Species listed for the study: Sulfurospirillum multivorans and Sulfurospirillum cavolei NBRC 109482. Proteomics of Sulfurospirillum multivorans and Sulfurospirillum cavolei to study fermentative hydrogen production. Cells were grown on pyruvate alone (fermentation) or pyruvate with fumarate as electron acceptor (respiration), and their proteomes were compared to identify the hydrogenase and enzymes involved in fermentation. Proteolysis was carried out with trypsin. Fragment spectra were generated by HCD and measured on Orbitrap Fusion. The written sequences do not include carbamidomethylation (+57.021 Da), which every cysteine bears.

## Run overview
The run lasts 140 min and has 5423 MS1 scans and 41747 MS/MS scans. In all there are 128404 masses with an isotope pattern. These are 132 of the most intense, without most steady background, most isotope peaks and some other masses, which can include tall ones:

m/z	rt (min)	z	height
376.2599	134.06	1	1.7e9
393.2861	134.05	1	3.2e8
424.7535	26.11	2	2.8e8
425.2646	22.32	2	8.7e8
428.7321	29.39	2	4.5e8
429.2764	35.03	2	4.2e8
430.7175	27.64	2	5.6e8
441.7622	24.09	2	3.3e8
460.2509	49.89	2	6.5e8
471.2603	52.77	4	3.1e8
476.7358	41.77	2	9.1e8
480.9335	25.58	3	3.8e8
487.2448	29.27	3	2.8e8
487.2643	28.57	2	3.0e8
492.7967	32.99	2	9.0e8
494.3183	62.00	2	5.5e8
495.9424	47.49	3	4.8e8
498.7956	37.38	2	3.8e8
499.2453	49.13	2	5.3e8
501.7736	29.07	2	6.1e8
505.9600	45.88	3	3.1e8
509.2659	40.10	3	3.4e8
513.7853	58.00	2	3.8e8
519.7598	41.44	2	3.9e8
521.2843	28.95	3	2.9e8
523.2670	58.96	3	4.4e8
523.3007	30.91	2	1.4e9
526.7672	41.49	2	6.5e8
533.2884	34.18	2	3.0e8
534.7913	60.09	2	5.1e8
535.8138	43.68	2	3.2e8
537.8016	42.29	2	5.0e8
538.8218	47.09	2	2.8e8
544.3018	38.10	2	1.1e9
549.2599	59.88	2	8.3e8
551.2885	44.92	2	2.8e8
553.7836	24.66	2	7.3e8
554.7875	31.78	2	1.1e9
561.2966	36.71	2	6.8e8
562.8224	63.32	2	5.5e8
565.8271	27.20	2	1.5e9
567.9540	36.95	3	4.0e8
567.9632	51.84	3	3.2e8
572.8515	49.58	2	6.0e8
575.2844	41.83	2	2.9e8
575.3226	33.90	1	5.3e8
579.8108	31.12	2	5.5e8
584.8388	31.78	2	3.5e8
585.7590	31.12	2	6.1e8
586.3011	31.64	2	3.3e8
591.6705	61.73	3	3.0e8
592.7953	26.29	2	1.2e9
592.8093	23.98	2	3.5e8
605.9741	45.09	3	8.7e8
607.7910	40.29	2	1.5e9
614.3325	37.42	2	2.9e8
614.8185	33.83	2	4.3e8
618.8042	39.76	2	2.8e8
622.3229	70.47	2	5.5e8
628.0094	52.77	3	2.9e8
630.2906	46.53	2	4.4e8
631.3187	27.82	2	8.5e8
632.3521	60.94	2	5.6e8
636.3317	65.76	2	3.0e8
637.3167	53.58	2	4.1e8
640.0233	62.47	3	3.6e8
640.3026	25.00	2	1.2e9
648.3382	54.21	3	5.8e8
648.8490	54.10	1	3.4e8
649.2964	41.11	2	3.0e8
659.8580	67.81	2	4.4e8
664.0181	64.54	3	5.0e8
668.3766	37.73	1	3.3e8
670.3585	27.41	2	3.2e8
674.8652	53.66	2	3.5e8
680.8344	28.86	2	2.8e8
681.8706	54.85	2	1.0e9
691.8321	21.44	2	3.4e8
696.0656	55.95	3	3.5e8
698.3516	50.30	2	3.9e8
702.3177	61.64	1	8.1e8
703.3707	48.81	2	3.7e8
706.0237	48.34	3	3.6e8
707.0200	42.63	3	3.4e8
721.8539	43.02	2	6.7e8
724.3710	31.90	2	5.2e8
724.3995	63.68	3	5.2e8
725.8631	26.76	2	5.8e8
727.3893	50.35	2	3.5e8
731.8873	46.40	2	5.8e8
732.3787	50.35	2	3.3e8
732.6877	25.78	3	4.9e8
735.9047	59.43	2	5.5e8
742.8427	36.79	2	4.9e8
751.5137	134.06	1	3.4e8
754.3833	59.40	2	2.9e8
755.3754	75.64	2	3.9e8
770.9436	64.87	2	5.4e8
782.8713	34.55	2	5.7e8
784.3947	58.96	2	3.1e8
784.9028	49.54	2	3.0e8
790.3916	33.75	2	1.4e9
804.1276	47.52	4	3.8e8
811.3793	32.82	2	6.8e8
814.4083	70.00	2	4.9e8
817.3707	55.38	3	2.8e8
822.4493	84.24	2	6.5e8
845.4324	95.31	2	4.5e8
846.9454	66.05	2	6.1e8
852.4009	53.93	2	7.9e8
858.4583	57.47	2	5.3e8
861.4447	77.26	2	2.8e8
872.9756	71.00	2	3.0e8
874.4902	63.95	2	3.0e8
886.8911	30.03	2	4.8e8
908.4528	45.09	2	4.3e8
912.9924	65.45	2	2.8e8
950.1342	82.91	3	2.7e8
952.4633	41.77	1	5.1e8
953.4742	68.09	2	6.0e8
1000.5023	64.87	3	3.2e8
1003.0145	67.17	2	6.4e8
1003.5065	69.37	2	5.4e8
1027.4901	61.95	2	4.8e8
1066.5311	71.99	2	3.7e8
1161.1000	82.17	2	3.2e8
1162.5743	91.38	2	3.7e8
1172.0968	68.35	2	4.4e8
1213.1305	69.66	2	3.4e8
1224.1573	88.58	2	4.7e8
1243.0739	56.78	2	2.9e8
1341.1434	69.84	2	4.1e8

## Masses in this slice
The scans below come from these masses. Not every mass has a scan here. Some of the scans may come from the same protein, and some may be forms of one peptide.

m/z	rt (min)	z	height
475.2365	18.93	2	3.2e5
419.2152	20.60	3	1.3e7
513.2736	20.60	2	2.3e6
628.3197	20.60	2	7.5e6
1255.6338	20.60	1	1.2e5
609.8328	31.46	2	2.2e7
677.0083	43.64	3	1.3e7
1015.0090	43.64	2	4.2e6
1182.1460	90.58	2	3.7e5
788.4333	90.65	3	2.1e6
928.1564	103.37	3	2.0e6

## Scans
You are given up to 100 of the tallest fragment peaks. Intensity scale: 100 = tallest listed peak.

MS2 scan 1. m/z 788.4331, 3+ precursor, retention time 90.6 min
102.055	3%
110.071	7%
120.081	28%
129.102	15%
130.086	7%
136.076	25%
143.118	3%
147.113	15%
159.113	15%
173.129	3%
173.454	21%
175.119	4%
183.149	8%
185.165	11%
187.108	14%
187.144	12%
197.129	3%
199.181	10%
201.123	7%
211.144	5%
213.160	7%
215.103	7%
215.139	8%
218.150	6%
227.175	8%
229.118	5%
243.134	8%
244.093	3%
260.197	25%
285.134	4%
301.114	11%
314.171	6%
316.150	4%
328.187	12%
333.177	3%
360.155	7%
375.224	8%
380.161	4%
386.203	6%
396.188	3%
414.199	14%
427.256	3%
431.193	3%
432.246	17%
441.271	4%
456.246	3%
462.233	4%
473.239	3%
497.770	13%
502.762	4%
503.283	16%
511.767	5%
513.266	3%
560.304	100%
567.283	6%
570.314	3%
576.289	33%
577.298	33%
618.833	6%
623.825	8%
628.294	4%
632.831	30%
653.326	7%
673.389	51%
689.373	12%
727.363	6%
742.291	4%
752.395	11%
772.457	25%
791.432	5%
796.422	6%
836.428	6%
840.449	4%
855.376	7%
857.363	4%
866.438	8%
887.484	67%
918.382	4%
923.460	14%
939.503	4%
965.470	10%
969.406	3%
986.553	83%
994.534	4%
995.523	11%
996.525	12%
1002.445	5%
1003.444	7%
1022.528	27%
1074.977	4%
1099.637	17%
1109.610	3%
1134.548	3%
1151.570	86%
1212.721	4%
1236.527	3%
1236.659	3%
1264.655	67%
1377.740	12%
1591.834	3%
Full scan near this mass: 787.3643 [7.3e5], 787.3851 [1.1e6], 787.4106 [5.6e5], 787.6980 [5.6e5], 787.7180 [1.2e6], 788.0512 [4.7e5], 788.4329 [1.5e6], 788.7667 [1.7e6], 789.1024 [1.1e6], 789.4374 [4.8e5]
Sequence: SVESLHVNGVELIVDVLGAGDIK
Assignment confidence: firm, 99%
Source protein: Alanine--tRNA ligase (alaS, A0AA86AMV1)
Matched peaks:
560.304,y6
1151.570,b11
986.553,y10
887.484,y9
1264.655,b12
673.389,y7
576.289,b11^2
632.831,b12^2
1022.528,b10
772.457,y8
260.197,y2
1099.637,y11
432.246,y4
503.283,y5
147.113,y1
159.113,a2
129.102,y1-H2O
923.460,b9
187.108,b2
1377.740,b13
328.187,internal-IVD
689.373,b13^2
752.395,b7
185.165,internal-IV-CO
301.114,internal-GAGD
199.181,internal-LI-CO
623.825,b12-H2O^2
375.224,y3
215.139,internal-EL-CO
243.134,internal-EL
227.175,internal-LI
866.438,b8
213.160,internal-IV
130.086,y1-NH3
215.103,internal-VD
110.071,Imm-H
201.123,internal-SL
653.326,b6
314.171,internal-VDV
567.283,b11-H2O^2
796.422,b15^2
511.767,b10^2
229.118,internal-VE
462.233,b9^2
994.534,a10
441.271,internal-LIVD
316.150,b3
502.762,b10-H2O^2
1212.721,y12
427.256,internal-IVDV
1236.659,a12
1591.834,b15
102.055,Imm-E
1134.548,b11-NH3
244.093,internal-AGD
173.129,internal-SL-CO
Another precursor seems to contribute: FHGGDNNLFYSLGFTIPFDAK (3+, m/z 787.38): y2 218.150, b2 285.134, y3 333.177, y5 577.298, b7 742.291, y7 791.432, b8 855.376, y9 995.523, b9 1002.445

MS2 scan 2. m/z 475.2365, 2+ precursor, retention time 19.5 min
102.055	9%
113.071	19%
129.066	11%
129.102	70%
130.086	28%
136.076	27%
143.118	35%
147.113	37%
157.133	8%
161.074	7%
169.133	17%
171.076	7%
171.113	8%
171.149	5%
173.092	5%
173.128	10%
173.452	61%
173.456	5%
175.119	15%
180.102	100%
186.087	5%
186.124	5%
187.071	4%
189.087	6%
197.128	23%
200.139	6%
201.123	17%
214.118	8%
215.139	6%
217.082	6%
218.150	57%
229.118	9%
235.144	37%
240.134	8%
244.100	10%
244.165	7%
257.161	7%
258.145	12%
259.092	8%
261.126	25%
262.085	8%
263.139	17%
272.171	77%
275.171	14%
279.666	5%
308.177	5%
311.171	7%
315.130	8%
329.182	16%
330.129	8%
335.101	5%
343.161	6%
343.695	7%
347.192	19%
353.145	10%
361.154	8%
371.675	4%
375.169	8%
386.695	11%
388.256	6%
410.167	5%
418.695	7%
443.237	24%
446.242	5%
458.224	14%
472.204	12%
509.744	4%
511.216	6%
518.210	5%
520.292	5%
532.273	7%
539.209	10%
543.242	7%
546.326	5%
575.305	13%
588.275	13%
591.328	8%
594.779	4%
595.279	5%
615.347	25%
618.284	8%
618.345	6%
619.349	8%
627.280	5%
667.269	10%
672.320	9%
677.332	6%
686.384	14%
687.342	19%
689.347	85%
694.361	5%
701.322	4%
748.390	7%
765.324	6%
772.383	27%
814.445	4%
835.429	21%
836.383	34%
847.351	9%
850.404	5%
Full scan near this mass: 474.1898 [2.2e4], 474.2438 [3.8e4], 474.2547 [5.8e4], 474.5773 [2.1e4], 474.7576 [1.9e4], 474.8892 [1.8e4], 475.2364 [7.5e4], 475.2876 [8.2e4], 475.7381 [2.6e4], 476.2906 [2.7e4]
Sequence: LM[Oxidation]NVEEAK
Assignment confidence: firm, 99%
Source protein: Alanine--tRNA ligase (alaS, A0AA86AMV1)
Matched peaks:
689.347,y6
129.102,y1-H2O
218.150,y2
147.113,y1
836.383,y7
130.086,y1-NH3
772.383,y7-CH4SO
261.126,b2
443.237,parent-CH4SO^2
197.128,b2-CH4SO
347.192,y3
201.123,y2-NH3
329.182,y3-H2O
458.224,y4-H2O
575.305,y5
472.204,internal-NVEE
386.695,y7-CH4SO^2
672.320,y6-NH3
102.055,Imm-E
330.129,internal-EEA
361.154,internal-M[Oxidation]NV
375.169,b3
311.171,b3-CH4SO
418.695,y7^2
343.161,internal-NVE
200.139,y2-H2O

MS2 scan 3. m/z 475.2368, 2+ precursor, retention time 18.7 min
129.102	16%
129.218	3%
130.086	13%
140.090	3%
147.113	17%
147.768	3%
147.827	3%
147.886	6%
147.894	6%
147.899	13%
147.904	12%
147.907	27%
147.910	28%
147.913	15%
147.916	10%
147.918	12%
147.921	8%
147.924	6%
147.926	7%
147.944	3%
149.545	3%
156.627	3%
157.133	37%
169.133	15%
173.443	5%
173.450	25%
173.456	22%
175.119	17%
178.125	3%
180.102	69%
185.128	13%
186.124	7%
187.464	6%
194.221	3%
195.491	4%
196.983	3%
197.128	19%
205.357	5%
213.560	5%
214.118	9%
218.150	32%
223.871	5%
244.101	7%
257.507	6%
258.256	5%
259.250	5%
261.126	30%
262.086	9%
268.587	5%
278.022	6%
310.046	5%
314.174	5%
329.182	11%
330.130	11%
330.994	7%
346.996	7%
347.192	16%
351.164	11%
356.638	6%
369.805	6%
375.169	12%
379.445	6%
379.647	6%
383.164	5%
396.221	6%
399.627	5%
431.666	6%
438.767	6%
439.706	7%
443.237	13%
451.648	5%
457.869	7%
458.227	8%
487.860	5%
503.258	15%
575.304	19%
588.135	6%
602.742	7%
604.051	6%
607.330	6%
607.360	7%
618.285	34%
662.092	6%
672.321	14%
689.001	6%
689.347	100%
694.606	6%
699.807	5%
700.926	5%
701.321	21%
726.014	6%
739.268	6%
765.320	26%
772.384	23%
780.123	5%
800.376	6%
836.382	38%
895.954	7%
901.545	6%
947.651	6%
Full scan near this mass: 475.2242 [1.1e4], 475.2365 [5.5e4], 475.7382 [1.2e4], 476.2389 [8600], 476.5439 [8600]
Same precursor as scan 2. Shared peaks include that scan's b2, b3, y1, y2, y3, y5, y6 and y7.
Sequence: LM[Oxidation]NVEEAK
Assignment confidence: firm, 99%
Source protein: Alanine--tRNA ligase (alaS, A0AA86AMV1)
Matched peaks:
689.347,y6
836.382,y7
218.150,y2
261.126,b2
772.384,y7-CH4SO
575.304,y5
197.128,b2-CH4SO
147.113,y1
347.192,y3
129.102,y1-H2O
672.321,y6-NH3
130.086,y1-NH3
443.237,parent-CH4SO^2
375.169,b3
330.130,internal-EEA
329.182,y3-H2O
458.227,y4-H2O

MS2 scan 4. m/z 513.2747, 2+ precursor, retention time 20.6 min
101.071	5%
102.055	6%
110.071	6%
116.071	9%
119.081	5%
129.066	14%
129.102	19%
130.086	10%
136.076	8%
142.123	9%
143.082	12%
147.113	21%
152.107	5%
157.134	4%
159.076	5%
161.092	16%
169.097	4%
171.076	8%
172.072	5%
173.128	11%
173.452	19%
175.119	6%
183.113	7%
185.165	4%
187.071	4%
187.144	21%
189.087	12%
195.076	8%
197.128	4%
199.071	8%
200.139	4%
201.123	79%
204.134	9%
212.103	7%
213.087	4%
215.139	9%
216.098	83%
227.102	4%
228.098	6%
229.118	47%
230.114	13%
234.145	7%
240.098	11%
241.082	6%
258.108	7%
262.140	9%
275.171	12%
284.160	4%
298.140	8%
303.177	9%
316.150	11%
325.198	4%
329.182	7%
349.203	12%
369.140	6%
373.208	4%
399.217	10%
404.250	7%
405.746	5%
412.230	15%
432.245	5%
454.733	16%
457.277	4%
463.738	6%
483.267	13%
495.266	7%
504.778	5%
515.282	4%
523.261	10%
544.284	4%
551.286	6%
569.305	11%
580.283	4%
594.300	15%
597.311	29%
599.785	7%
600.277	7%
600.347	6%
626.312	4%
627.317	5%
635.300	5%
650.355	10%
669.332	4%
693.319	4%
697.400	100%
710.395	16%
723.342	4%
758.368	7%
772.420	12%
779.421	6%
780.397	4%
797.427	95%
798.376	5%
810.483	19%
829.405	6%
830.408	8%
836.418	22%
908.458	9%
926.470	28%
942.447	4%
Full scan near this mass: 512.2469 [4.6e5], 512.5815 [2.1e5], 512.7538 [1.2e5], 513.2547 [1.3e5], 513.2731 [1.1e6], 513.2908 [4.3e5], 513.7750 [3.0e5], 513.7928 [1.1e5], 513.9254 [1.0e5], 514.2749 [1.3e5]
Sequence: VESLNAHAGK
Assignment confidence: firm, 99%
Source protein: Alanine--tRNA ligase (alaS, A0AA86AMV1)
Matched peaks:
797.427,y8
201.123,a2
229.118,b2
597.311,y6
926.470,y9
147.113,y1
129.102,y1-H2O
454.733,y9-H2O^2
710.395,y7
412.230,y4
483.267,y5
275.171,y3
316.150,b3
399.217,y8^2
130.086,y1-NH3
204.134,y2
908.458,y9-H2O
298.140,b3-H2O
102.055,Imm-E
779.421,y8-H2O
110.071,Imm-H
463.738,y9^2
580.283,y6-NH3
780.397,y8-NH3

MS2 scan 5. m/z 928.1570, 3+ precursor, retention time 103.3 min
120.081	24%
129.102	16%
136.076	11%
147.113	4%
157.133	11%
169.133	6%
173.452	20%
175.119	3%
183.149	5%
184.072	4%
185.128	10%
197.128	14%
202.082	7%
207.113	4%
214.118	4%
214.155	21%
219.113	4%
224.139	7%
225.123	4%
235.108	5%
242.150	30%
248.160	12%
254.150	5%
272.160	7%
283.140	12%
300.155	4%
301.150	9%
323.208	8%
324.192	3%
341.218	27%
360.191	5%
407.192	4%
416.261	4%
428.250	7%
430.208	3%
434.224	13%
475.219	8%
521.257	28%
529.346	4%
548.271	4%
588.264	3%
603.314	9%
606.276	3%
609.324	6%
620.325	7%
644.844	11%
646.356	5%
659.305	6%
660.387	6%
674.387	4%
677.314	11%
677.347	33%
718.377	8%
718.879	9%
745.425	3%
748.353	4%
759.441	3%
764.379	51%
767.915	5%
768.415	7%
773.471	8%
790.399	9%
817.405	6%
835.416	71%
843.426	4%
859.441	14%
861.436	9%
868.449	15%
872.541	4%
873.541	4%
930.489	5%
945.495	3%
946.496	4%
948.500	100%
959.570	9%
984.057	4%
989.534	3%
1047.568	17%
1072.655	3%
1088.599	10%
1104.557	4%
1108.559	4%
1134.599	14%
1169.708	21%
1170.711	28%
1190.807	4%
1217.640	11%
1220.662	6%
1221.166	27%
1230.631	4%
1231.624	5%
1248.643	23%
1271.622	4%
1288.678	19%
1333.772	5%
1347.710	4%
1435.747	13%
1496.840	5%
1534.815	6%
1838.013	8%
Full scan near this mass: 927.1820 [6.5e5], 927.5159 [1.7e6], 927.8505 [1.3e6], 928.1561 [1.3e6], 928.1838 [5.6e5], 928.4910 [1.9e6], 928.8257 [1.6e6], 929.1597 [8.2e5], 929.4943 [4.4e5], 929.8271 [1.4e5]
Sequence: ALSFEEIAKVEAFVNSVIASGVSGETK
Assignment confidence: firm, 99%
Source protein: Alanine--tRNA ligase (alaS, A0AA86AMV1)
Matched peaks:
948.500,y10
835.416,y9
764.379,y8
677.347,y7
521.257,y5
120.081,Imm-F
1248.643,y13
1288.678,b12
1047.568,y11
129.102,y1-H2O
868.449,b16^2
1134.599,y12
859.441,b16-H2O^2
1435.747,b13
434.224,y4
248.160,y2
283.140,internal-VNS-H2O
677.314,b6
157.133,a2
1217.640,b11
644.844,b12^2
185.128,b2
1088.599,b10
301.150,internal-VNS
790.399,b7
861.436,b8
718.879,b13^2 13C
718.377,b13^2
202.082,internal-NS
272.160,b3
620.325,y6
428.250,internal-AKVE
768.415,b14^2 13C
659.305,b6-H2O
1534.815,b14
817.405,y9-H2O
609.324,b11^2
1231.624,y13-NH3
767.915,b14^2
930.489,y10-H2O
235.108,internal-SF
254.150,b3-H2O
548.271,b5
1347.710,y14
1230.631,y13-H2O
843.426,b8-H2O
219.113,internal-AF
214.118,internal-VN
300.155,internal-VEA
207.113,internal-SF-CO
147.113,y1
184.072,internal-NS-H2O
989.534,b9
Another precursor seems to contribute: QLVPVYDKPMIYYPLSVLMLAGIR (3+, m/z 927.18): y1 175.119, b2 242.150, b3 341.218, y4 416.261, y5 529.346, y6 660.387, y7 773.471, y8 872.541, y9 959.570, y10 1072.655, y11 1169.708

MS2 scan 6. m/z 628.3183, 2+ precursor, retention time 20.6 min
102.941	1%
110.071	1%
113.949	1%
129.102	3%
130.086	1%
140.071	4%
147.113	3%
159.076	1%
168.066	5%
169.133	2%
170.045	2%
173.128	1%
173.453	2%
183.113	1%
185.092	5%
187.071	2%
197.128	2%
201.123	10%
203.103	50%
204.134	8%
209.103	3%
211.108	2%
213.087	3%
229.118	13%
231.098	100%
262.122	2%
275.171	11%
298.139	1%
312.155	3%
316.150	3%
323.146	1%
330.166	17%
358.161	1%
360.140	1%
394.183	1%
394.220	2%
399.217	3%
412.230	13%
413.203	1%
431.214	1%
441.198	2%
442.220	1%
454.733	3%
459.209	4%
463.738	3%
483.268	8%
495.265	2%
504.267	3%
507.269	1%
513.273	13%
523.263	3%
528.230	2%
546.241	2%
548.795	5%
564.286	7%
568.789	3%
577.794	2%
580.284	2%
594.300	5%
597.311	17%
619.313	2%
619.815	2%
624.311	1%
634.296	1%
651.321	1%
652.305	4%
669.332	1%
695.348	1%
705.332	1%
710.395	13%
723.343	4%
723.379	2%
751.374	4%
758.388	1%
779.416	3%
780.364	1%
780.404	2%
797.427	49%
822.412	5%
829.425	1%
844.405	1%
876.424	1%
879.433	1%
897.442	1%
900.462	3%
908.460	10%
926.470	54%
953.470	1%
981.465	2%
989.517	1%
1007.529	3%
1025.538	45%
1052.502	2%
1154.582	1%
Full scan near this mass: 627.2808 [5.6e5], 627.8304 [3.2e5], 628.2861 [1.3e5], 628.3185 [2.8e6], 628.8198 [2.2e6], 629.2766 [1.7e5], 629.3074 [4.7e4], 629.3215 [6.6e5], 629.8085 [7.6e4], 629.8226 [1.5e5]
Compared with scan 4, this peptide measures about 230.09 Da heavier. The two peak together, so the shorter may have broken off the longer in the ion source. Recurring here: scan 4's y4, y5, y6, y7, y8, y8^2, y9 and y9^2. Moved by the same mass: that scan's b2 to 459.209 (b4 here), b3 to 546.241 (b5 here).
Sequence: TEVESLNAHAGK
Assignment confidence: firm, 99%
Source protein: Alanine--tRNA ligase (alaS, A0AA86AMV1)
Matched peaks:
231.098,b2
926.470,y9
203.103,a2
797.427,y8
1025.538,y10
597.311,y6
330.166,b3
412.230,y4
513.273,y10^2
710.395,y7
229.118,internal-EV
275.171,y3
201.123,internal-SL
908.460,y9-H2O
204.134,y2
483.268,y5
459.209,b4
316.150,internal-VES
454.733,y9-H2O^2
213.087,b2-H2O
147.113,y1
312.155,b3-H2O
399.217,y8^2
129.102,y1-H2O
779.416,y8-H2O
568.789,y11-H2O^2
1007.529,y10-H2O
463.738,y9^2
504.267,y10-H2O^2
209.103,internal-AH
981.465,b9
1052.502,b10
580.284,y6-NH3
211.108,internal-EV-H2O
780.404,y8-NH3
577.794,y11^2
394.220,y4-H2O
619.815,parent-H2O^2 13C
528.230,b5-H2O
619.313,parent-H2O^2
441.198,b4-H2O
546.241,b5
844.405,b8
431.214,a4
1154.582,y11
323.146,internal-NAH
110.071,Imm-H
394.183,internal-NAHA
298.139,internal-VES-H2O
130.086,y1-NH3
173.128,internal-SL-CO
953.470,a9
358.161,internal-EVE
183.113,internal-SL-H2O

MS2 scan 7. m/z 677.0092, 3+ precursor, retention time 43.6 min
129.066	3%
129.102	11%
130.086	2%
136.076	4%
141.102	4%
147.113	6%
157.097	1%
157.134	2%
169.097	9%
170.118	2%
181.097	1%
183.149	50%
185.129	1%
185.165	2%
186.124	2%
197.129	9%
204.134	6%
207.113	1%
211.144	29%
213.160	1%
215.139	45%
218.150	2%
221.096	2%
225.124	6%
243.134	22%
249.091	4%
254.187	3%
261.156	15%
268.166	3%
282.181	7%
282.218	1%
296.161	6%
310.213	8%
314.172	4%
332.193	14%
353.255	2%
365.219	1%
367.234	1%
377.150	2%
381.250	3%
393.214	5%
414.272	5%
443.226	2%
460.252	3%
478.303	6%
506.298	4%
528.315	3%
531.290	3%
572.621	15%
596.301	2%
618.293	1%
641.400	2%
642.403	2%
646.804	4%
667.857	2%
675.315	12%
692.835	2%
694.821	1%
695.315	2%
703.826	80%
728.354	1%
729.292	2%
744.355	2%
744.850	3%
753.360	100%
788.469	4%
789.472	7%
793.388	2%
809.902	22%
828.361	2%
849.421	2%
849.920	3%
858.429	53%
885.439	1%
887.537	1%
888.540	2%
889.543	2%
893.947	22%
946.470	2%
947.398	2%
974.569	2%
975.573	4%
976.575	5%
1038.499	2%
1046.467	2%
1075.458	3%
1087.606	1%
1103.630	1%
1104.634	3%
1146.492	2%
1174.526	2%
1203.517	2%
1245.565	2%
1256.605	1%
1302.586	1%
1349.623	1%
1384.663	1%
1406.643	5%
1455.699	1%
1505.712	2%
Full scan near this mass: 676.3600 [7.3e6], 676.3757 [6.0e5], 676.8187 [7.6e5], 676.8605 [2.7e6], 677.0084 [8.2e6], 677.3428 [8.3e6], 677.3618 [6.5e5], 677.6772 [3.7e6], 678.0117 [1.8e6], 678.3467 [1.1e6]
Sequence: EIAPIVGGGGGGRDDFAQAGGK
Assignment confidence: firm, 99%
Source protein: Alanine--tRNA ligase (alaS, A0AA86AMV1)
Matched peaks:
753.360,y17^2
703.826,y16^2
858.429,y19^2
183.149,internal-PI-CO
215.139,a2
211.144,internal-PI
243.134,b2
809.902,y18^2
893.947,y20^2
261.156,y3
572.621,y19^3
332.193,y4
675.315,y15^2
129.102,y1-H2O
169.097,internal-AP
310.213,internal-PIV
282.181,internal-IAP
204.134,y2
225.124,b2-H2O
296.161,b3-H2O
147.113,y1
1406.643,y16
393.214,b4-H2O
314.172,b3
141.102,internal-AP-CO
646.804,y14^2
506.298,b5-H2O
460.252,y5
381.250,internal-APIV
129.066,internal-AG
744.850,y17-NH3^2
531.290,y6
849.920,y19-NH3^2
186.124,y2-H2O
443.226,y5-NH3
695.315,y16-NH3^2
793.388,y8
130.086,y1-NH3
1505.712,y17
185.165,internal-IV-CO
744.355,y17-H2O^2
849.421,b18^2
596.301,y20^3
157.134,internal-IA-CO
618.293,y13^2
367.234,internal-PIVG
157.097,internal-VG
694.821,y16-H2O^2
1349.623,y15
185.129,internal-IA
885.439,y20-NH3^2
213.160,internal-IV

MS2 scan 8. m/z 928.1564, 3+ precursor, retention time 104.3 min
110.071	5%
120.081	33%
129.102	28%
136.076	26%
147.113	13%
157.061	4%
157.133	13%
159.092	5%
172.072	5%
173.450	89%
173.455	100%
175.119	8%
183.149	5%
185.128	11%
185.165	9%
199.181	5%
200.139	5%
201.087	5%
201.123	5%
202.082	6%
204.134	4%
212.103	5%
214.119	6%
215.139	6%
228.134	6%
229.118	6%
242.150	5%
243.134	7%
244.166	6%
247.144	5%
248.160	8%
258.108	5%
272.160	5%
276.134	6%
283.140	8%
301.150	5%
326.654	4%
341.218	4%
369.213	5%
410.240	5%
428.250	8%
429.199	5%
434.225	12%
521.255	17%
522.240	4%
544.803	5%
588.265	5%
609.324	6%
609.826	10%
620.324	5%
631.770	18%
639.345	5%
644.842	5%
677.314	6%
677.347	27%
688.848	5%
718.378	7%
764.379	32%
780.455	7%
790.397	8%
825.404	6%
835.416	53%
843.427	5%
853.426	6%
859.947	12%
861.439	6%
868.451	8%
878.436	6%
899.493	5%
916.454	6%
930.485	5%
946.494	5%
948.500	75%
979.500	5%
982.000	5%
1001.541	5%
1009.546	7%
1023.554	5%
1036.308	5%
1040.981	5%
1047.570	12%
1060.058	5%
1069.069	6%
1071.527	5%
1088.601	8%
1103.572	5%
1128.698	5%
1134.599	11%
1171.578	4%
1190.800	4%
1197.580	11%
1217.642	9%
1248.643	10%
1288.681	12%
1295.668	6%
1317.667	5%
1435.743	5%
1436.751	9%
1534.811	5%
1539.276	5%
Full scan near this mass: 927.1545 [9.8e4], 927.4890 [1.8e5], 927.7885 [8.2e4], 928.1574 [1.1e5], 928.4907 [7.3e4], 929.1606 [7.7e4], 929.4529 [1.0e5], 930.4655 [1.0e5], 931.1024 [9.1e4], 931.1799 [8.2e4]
Same precursor as scan 5. Recurring here: scan 5's y6, y7, y8, y9, y10, y11, y12 and y13.
Sequence: ALSFEEIAKVEAFVNSVIASGVSGETK
Assignment confidence: firm, 99%
Source protein: Alanine--tRNA ligase (alaS, A0AA86AMV1)
Matched peaks:
948.500,y10
835.416,y9
120.081,Imm-F
764.379,y8
129.102,y1-H2O
677.347,y7
521.255,y5
147.113,y1
157.133,a2
1047.570,y11
1288.681,b12
434.225,y4
185.128,b2
1134.599,y12
1248.643,y13
1217.642,b11
868.451,b16^2
428.250,internal-AKVE
283.140,internal-VNS-H2O
1088.601,b10
248.160,y2
790.397,b7
718.378,b13^2
243.134,internal-EI
677.314,b6
214.119,internal-VN
202.082,internal-NS
215.139,internal-EI-CO
609.324,b11^2
229.118,internal-VE
244.166,a3
861.439,b8
247.144,internal-FV
200.139,internal-AK
843.427,b8-H2O
1435.743,b13
930.485,y10-H2O
644.842,b12^2
201.123,internal-LS
1534.811,b14
272.160,b3
201.087,internal-EA
301.150,internal-VNS
544.803,b10^2
620.324,y6

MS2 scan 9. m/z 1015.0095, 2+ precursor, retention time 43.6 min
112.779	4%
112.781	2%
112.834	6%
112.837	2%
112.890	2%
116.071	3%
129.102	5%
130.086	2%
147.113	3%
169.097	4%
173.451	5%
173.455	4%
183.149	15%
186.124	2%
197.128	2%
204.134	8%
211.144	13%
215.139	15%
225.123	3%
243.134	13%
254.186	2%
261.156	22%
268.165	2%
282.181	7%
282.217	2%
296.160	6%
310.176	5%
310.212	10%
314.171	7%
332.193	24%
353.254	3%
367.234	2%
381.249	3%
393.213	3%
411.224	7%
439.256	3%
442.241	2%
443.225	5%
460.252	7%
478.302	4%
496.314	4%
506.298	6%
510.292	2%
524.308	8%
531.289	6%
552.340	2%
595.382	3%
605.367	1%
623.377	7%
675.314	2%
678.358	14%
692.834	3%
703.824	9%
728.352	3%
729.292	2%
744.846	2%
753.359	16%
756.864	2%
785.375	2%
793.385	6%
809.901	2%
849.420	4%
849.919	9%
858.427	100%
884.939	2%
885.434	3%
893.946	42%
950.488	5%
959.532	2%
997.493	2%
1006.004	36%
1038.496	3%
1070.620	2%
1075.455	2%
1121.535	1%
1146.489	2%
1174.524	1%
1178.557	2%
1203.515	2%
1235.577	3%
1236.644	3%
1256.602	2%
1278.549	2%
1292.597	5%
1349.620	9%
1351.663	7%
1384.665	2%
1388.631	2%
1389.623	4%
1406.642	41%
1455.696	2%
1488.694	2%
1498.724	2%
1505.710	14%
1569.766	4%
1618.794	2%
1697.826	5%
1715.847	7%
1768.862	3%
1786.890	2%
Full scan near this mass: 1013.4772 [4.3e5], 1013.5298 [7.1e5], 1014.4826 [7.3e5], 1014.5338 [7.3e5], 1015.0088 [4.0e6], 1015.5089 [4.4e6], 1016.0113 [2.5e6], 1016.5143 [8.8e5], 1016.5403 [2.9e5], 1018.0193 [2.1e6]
Same neutral mass as scan 7, in a different charge state and at about the same time. Shared peaks include scan 7's y15^2, y16, y16^2, y17, y17^2, y18^2, y19^2 and y20^2.
Sequence: EIAPIVGGGGGGRDDFAQAGGK
Assignment confidence: firm, 99%
Source protein: Alanine--tRNA ligase (alaS, A0AA86AMV1)
Matched peaks:
858.427,y19^2
893.946,y20^2
1406.642,y16
1006.004,parent-H2O^2
332.193,y4
261.156,y3
753.359,y17^2
183.149,internal-PI-CO
215.139,a2
1505.710,y17
678.358,y7
211.144,internal-PI
243.134,b2
310.212,internal-PIV
1349.620,y15
703.824,y16^2
849.919,y19-NH3^2
204.134,y2
524.308,b5
460.252,y5
1715.847,y19
1351.663,b15
314.171,b3
282.181,internal-IAP
411.224,b4
623.377,b6
531.289,y6
793.385,y8
506.298,b5-H2O
296.160,b3-H2O
1697.826,b18
129.102,y1-H2O
1292.597,y14
950.488,y21^2
443.225,y5-NH3
1569.766,b17
496.314,a5
849.420,b18^2
1389.623,y16-NH3
169.097,internal-AP
147.113,y1
393.213,b4-H2O
1235.577,y13
885.434,y20-NH3^2
1236.644,b14
1768.862,b19
225.123,b2-H2O
381.249,internal-APIV
595.382,a6
1618.794,y18
675.314,y15^2
367.234,internal-PIVG
1178.557,y12
884.939,b19^2
1498.724,b16
130.086,y1-NH3
1388.631,y16-H2O
809.901,y18^2
186.124,y2-H2O
744.846,y17-NH3^2
1786.890,y20
1488.694,y17-NH3
605.367,b6-H2O
1121.535,y11

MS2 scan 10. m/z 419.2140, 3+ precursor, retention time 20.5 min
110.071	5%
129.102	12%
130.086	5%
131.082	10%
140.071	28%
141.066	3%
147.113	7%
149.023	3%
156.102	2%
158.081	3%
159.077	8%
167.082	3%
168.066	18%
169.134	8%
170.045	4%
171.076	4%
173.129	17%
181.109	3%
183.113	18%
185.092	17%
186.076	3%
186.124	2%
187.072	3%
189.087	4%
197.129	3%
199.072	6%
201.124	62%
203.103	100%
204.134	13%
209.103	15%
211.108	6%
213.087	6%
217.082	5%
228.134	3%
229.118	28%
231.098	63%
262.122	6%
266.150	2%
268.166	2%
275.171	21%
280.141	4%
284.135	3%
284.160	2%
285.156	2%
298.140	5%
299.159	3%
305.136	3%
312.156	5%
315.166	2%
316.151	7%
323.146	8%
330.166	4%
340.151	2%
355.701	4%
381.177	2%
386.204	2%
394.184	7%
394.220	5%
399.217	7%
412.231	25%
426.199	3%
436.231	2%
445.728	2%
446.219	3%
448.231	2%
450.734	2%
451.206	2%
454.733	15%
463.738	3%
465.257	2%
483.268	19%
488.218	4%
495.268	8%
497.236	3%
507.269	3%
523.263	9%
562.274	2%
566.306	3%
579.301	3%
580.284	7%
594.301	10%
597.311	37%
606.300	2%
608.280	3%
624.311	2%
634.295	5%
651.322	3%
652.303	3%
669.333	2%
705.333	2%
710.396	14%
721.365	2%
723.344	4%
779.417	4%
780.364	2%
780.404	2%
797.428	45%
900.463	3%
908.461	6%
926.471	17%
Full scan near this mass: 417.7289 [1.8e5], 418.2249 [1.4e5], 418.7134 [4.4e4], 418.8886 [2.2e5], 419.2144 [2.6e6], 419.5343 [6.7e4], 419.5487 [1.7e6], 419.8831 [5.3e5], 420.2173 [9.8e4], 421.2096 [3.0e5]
The same neutral mass as scan 6, at another charge and at about the same time. The peaks in common include scan 6's y4, y5, y6, y7, y8, y8^2, y9 and y9^2.
Sequence: TEVESLNAHAGK
Assignment confidence: firm, 99%
Source protein: Alanine--tRNA ligase (alaS, A0AA86AMV1)
Matched peaks:
203.103,a2
231.098,b2
201.124,internal-SL
797.428,y8
597.311,y6
229.118,internal-EV
412.231,y4
275.171,y3
483.268,y5
183.113,internal-SL-H2O
926.471,y9
173.129,internal-SL-CO
209.103,internal-AH
454.733,y9-H2O^2
710.396,y7
204.134,y2
129.102,y1-H2O
323.146,internal-NAH
394.184,internal-NAHA
399.217,y8^2
580.284,y6-NH3
147.113,y1
316.151,internal-VES
199.072,internal-ES-H2O
908.461,y9-H2O
213.087,b2-H2O
211.108,internal-EV-H2O
298.140,internal-VES-H2O
312.156,b3-H2O
110.071,Imm-H
217.082,internal-ES
394.220,y4-H2O
130.086,y1-NH3
280.141,internal-AHA
355.701,y7^2
189.087,internal-ES-CO
779.417,y8-H2O
330.166,b3
299.159,y6^2
228.134,internal-LN
463.738,y9^2
181.109,internal-AH-CO
780.404,y8-NH3
315.166,internal-SLN
386.204,internal-SLNA
186.124,y2-H2O
436.231,internal-LNAH

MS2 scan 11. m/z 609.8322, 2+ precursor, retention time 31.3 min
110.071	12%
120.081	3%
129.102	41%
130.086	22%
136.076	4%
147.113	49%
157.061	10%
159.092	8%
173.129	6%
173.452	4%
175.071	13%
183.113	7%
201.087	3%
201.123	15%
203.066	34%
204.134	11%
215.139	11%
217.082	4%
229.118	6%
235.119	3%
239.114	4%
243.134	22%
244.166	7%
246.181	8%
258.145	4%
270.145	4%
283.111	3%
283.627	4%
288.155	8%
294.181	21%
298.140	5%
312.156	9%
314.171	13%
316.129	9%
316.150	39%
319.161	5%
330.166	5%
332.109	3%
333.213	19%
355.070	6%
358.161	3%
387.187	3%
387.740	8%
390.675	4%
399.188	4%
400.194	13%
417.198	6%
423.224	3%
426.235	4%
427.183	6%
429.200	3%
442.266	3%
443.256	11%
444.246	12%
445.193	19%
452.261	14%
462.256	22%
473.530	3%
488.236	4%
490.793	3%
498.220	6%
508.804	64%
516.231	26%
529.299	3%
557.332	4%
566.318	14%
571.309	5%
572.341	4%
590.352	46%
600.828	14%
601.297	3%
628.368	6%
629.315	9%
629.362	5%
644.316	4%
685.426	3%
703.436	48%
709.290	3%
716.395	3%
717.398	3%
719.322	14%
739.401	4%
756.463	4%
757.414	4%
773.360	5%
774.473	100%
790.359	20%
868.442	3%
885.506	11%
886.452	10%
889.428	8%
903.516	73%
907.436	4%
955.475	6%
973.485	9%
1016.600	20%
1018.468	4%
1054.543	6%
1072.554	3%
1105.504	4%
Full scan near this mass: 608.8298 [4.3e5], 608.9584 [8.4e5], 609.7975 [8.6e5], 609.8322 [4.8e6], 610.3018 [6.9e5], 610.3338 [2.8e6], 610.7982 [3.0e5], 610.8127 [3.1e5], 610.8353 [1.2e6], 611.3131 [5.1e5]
Sequence: SDLEAIKESVK
Assignment confidence: firm, 99%
Source protein: Alanine--tRNA ligase (alaS, A0AA86AMV1)
Matched peaks:
774.473,y7
903.516,y8
508.804,y9^2
147.113,y1
703.436,y6
590.352,y5
129.102,y1-H2O
316.150,b3
203.066,b2
516.231,b5
243.134,internal-LE
130.086,y1-NH3
462.256,y4
1016.600,y9
333.213,y3
445.193,b4
201.123,internal-DL-CO
452.261,y8^2
600.828,parent-H2O^2
566.318,y10^2
175.071,a2
314.171,internal-LEA
444.246,y4-H2O
885.506,y8-H2O
215.139,internal-LE-CO
443.256,y8-H2O^2
886.452,b8
629.315,b6
973.485,b9
246.181,y2
387.740,y7^2
288.155,a3
498.220,b5-H2O
1054.543,b10-H2O
955.475,b9-H2O
427.183,b4-H2O
417.198,a4
229.118,internal-DL
298.140,b3-H2O
217.082,internal-ES
739.401,b7-H2O
756.463,y7-H2O
572.341,y5-H2O
757.414,b7
488.236,a5
258.145,internal-KE
442.266,internal-EAIK
358.161,internal-DLE
868.442,b8-H2O
1072.554,b10
429.200,internal-DLEA
201.087,internal-EA
685.426,y6-H2O

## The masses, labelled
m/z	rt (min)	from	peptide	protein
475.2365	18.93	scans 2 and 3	LM[Oxidation]NVEEAK	alaS
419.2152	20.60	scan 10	TEVESLNAHAGK	alaS
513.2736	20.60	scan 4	VESLNAHAGK	alaS
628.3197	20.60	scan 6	TEVESLNAHAGK	alaS
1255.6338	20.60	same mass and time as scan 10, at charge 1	TEVESLNAHAGK	alaS
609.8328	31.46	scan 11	SDLEAIKESVK	alaS
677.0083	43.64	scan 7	EIAPIVGGGGGGRDDFAQAGGK	alaS
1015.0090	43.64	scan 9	EIAPIVGGGGGGRDDFAQAGGK	alaS
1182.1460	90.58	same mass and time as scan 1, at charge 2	SVESLHVNGVELIVDVLGAGDIK	alaS
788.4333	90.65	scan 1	SVESLHVNGVELIVDVLGAGDIK	alaS
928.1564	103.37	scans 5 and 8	ALSFEEIAKVEAFVNSVIASGVSGETK	alaS

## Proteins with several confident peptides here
- Scans 1, 2, 3, 4, 5, 6, 7, 8, 9, 10 and 11: 7 peptides of Alanine--tRNA ligase (alaS, A0AA86AMV1). These scans cover residues 588-622, 697-707, 727-761 and 805-826 of its 848 residues.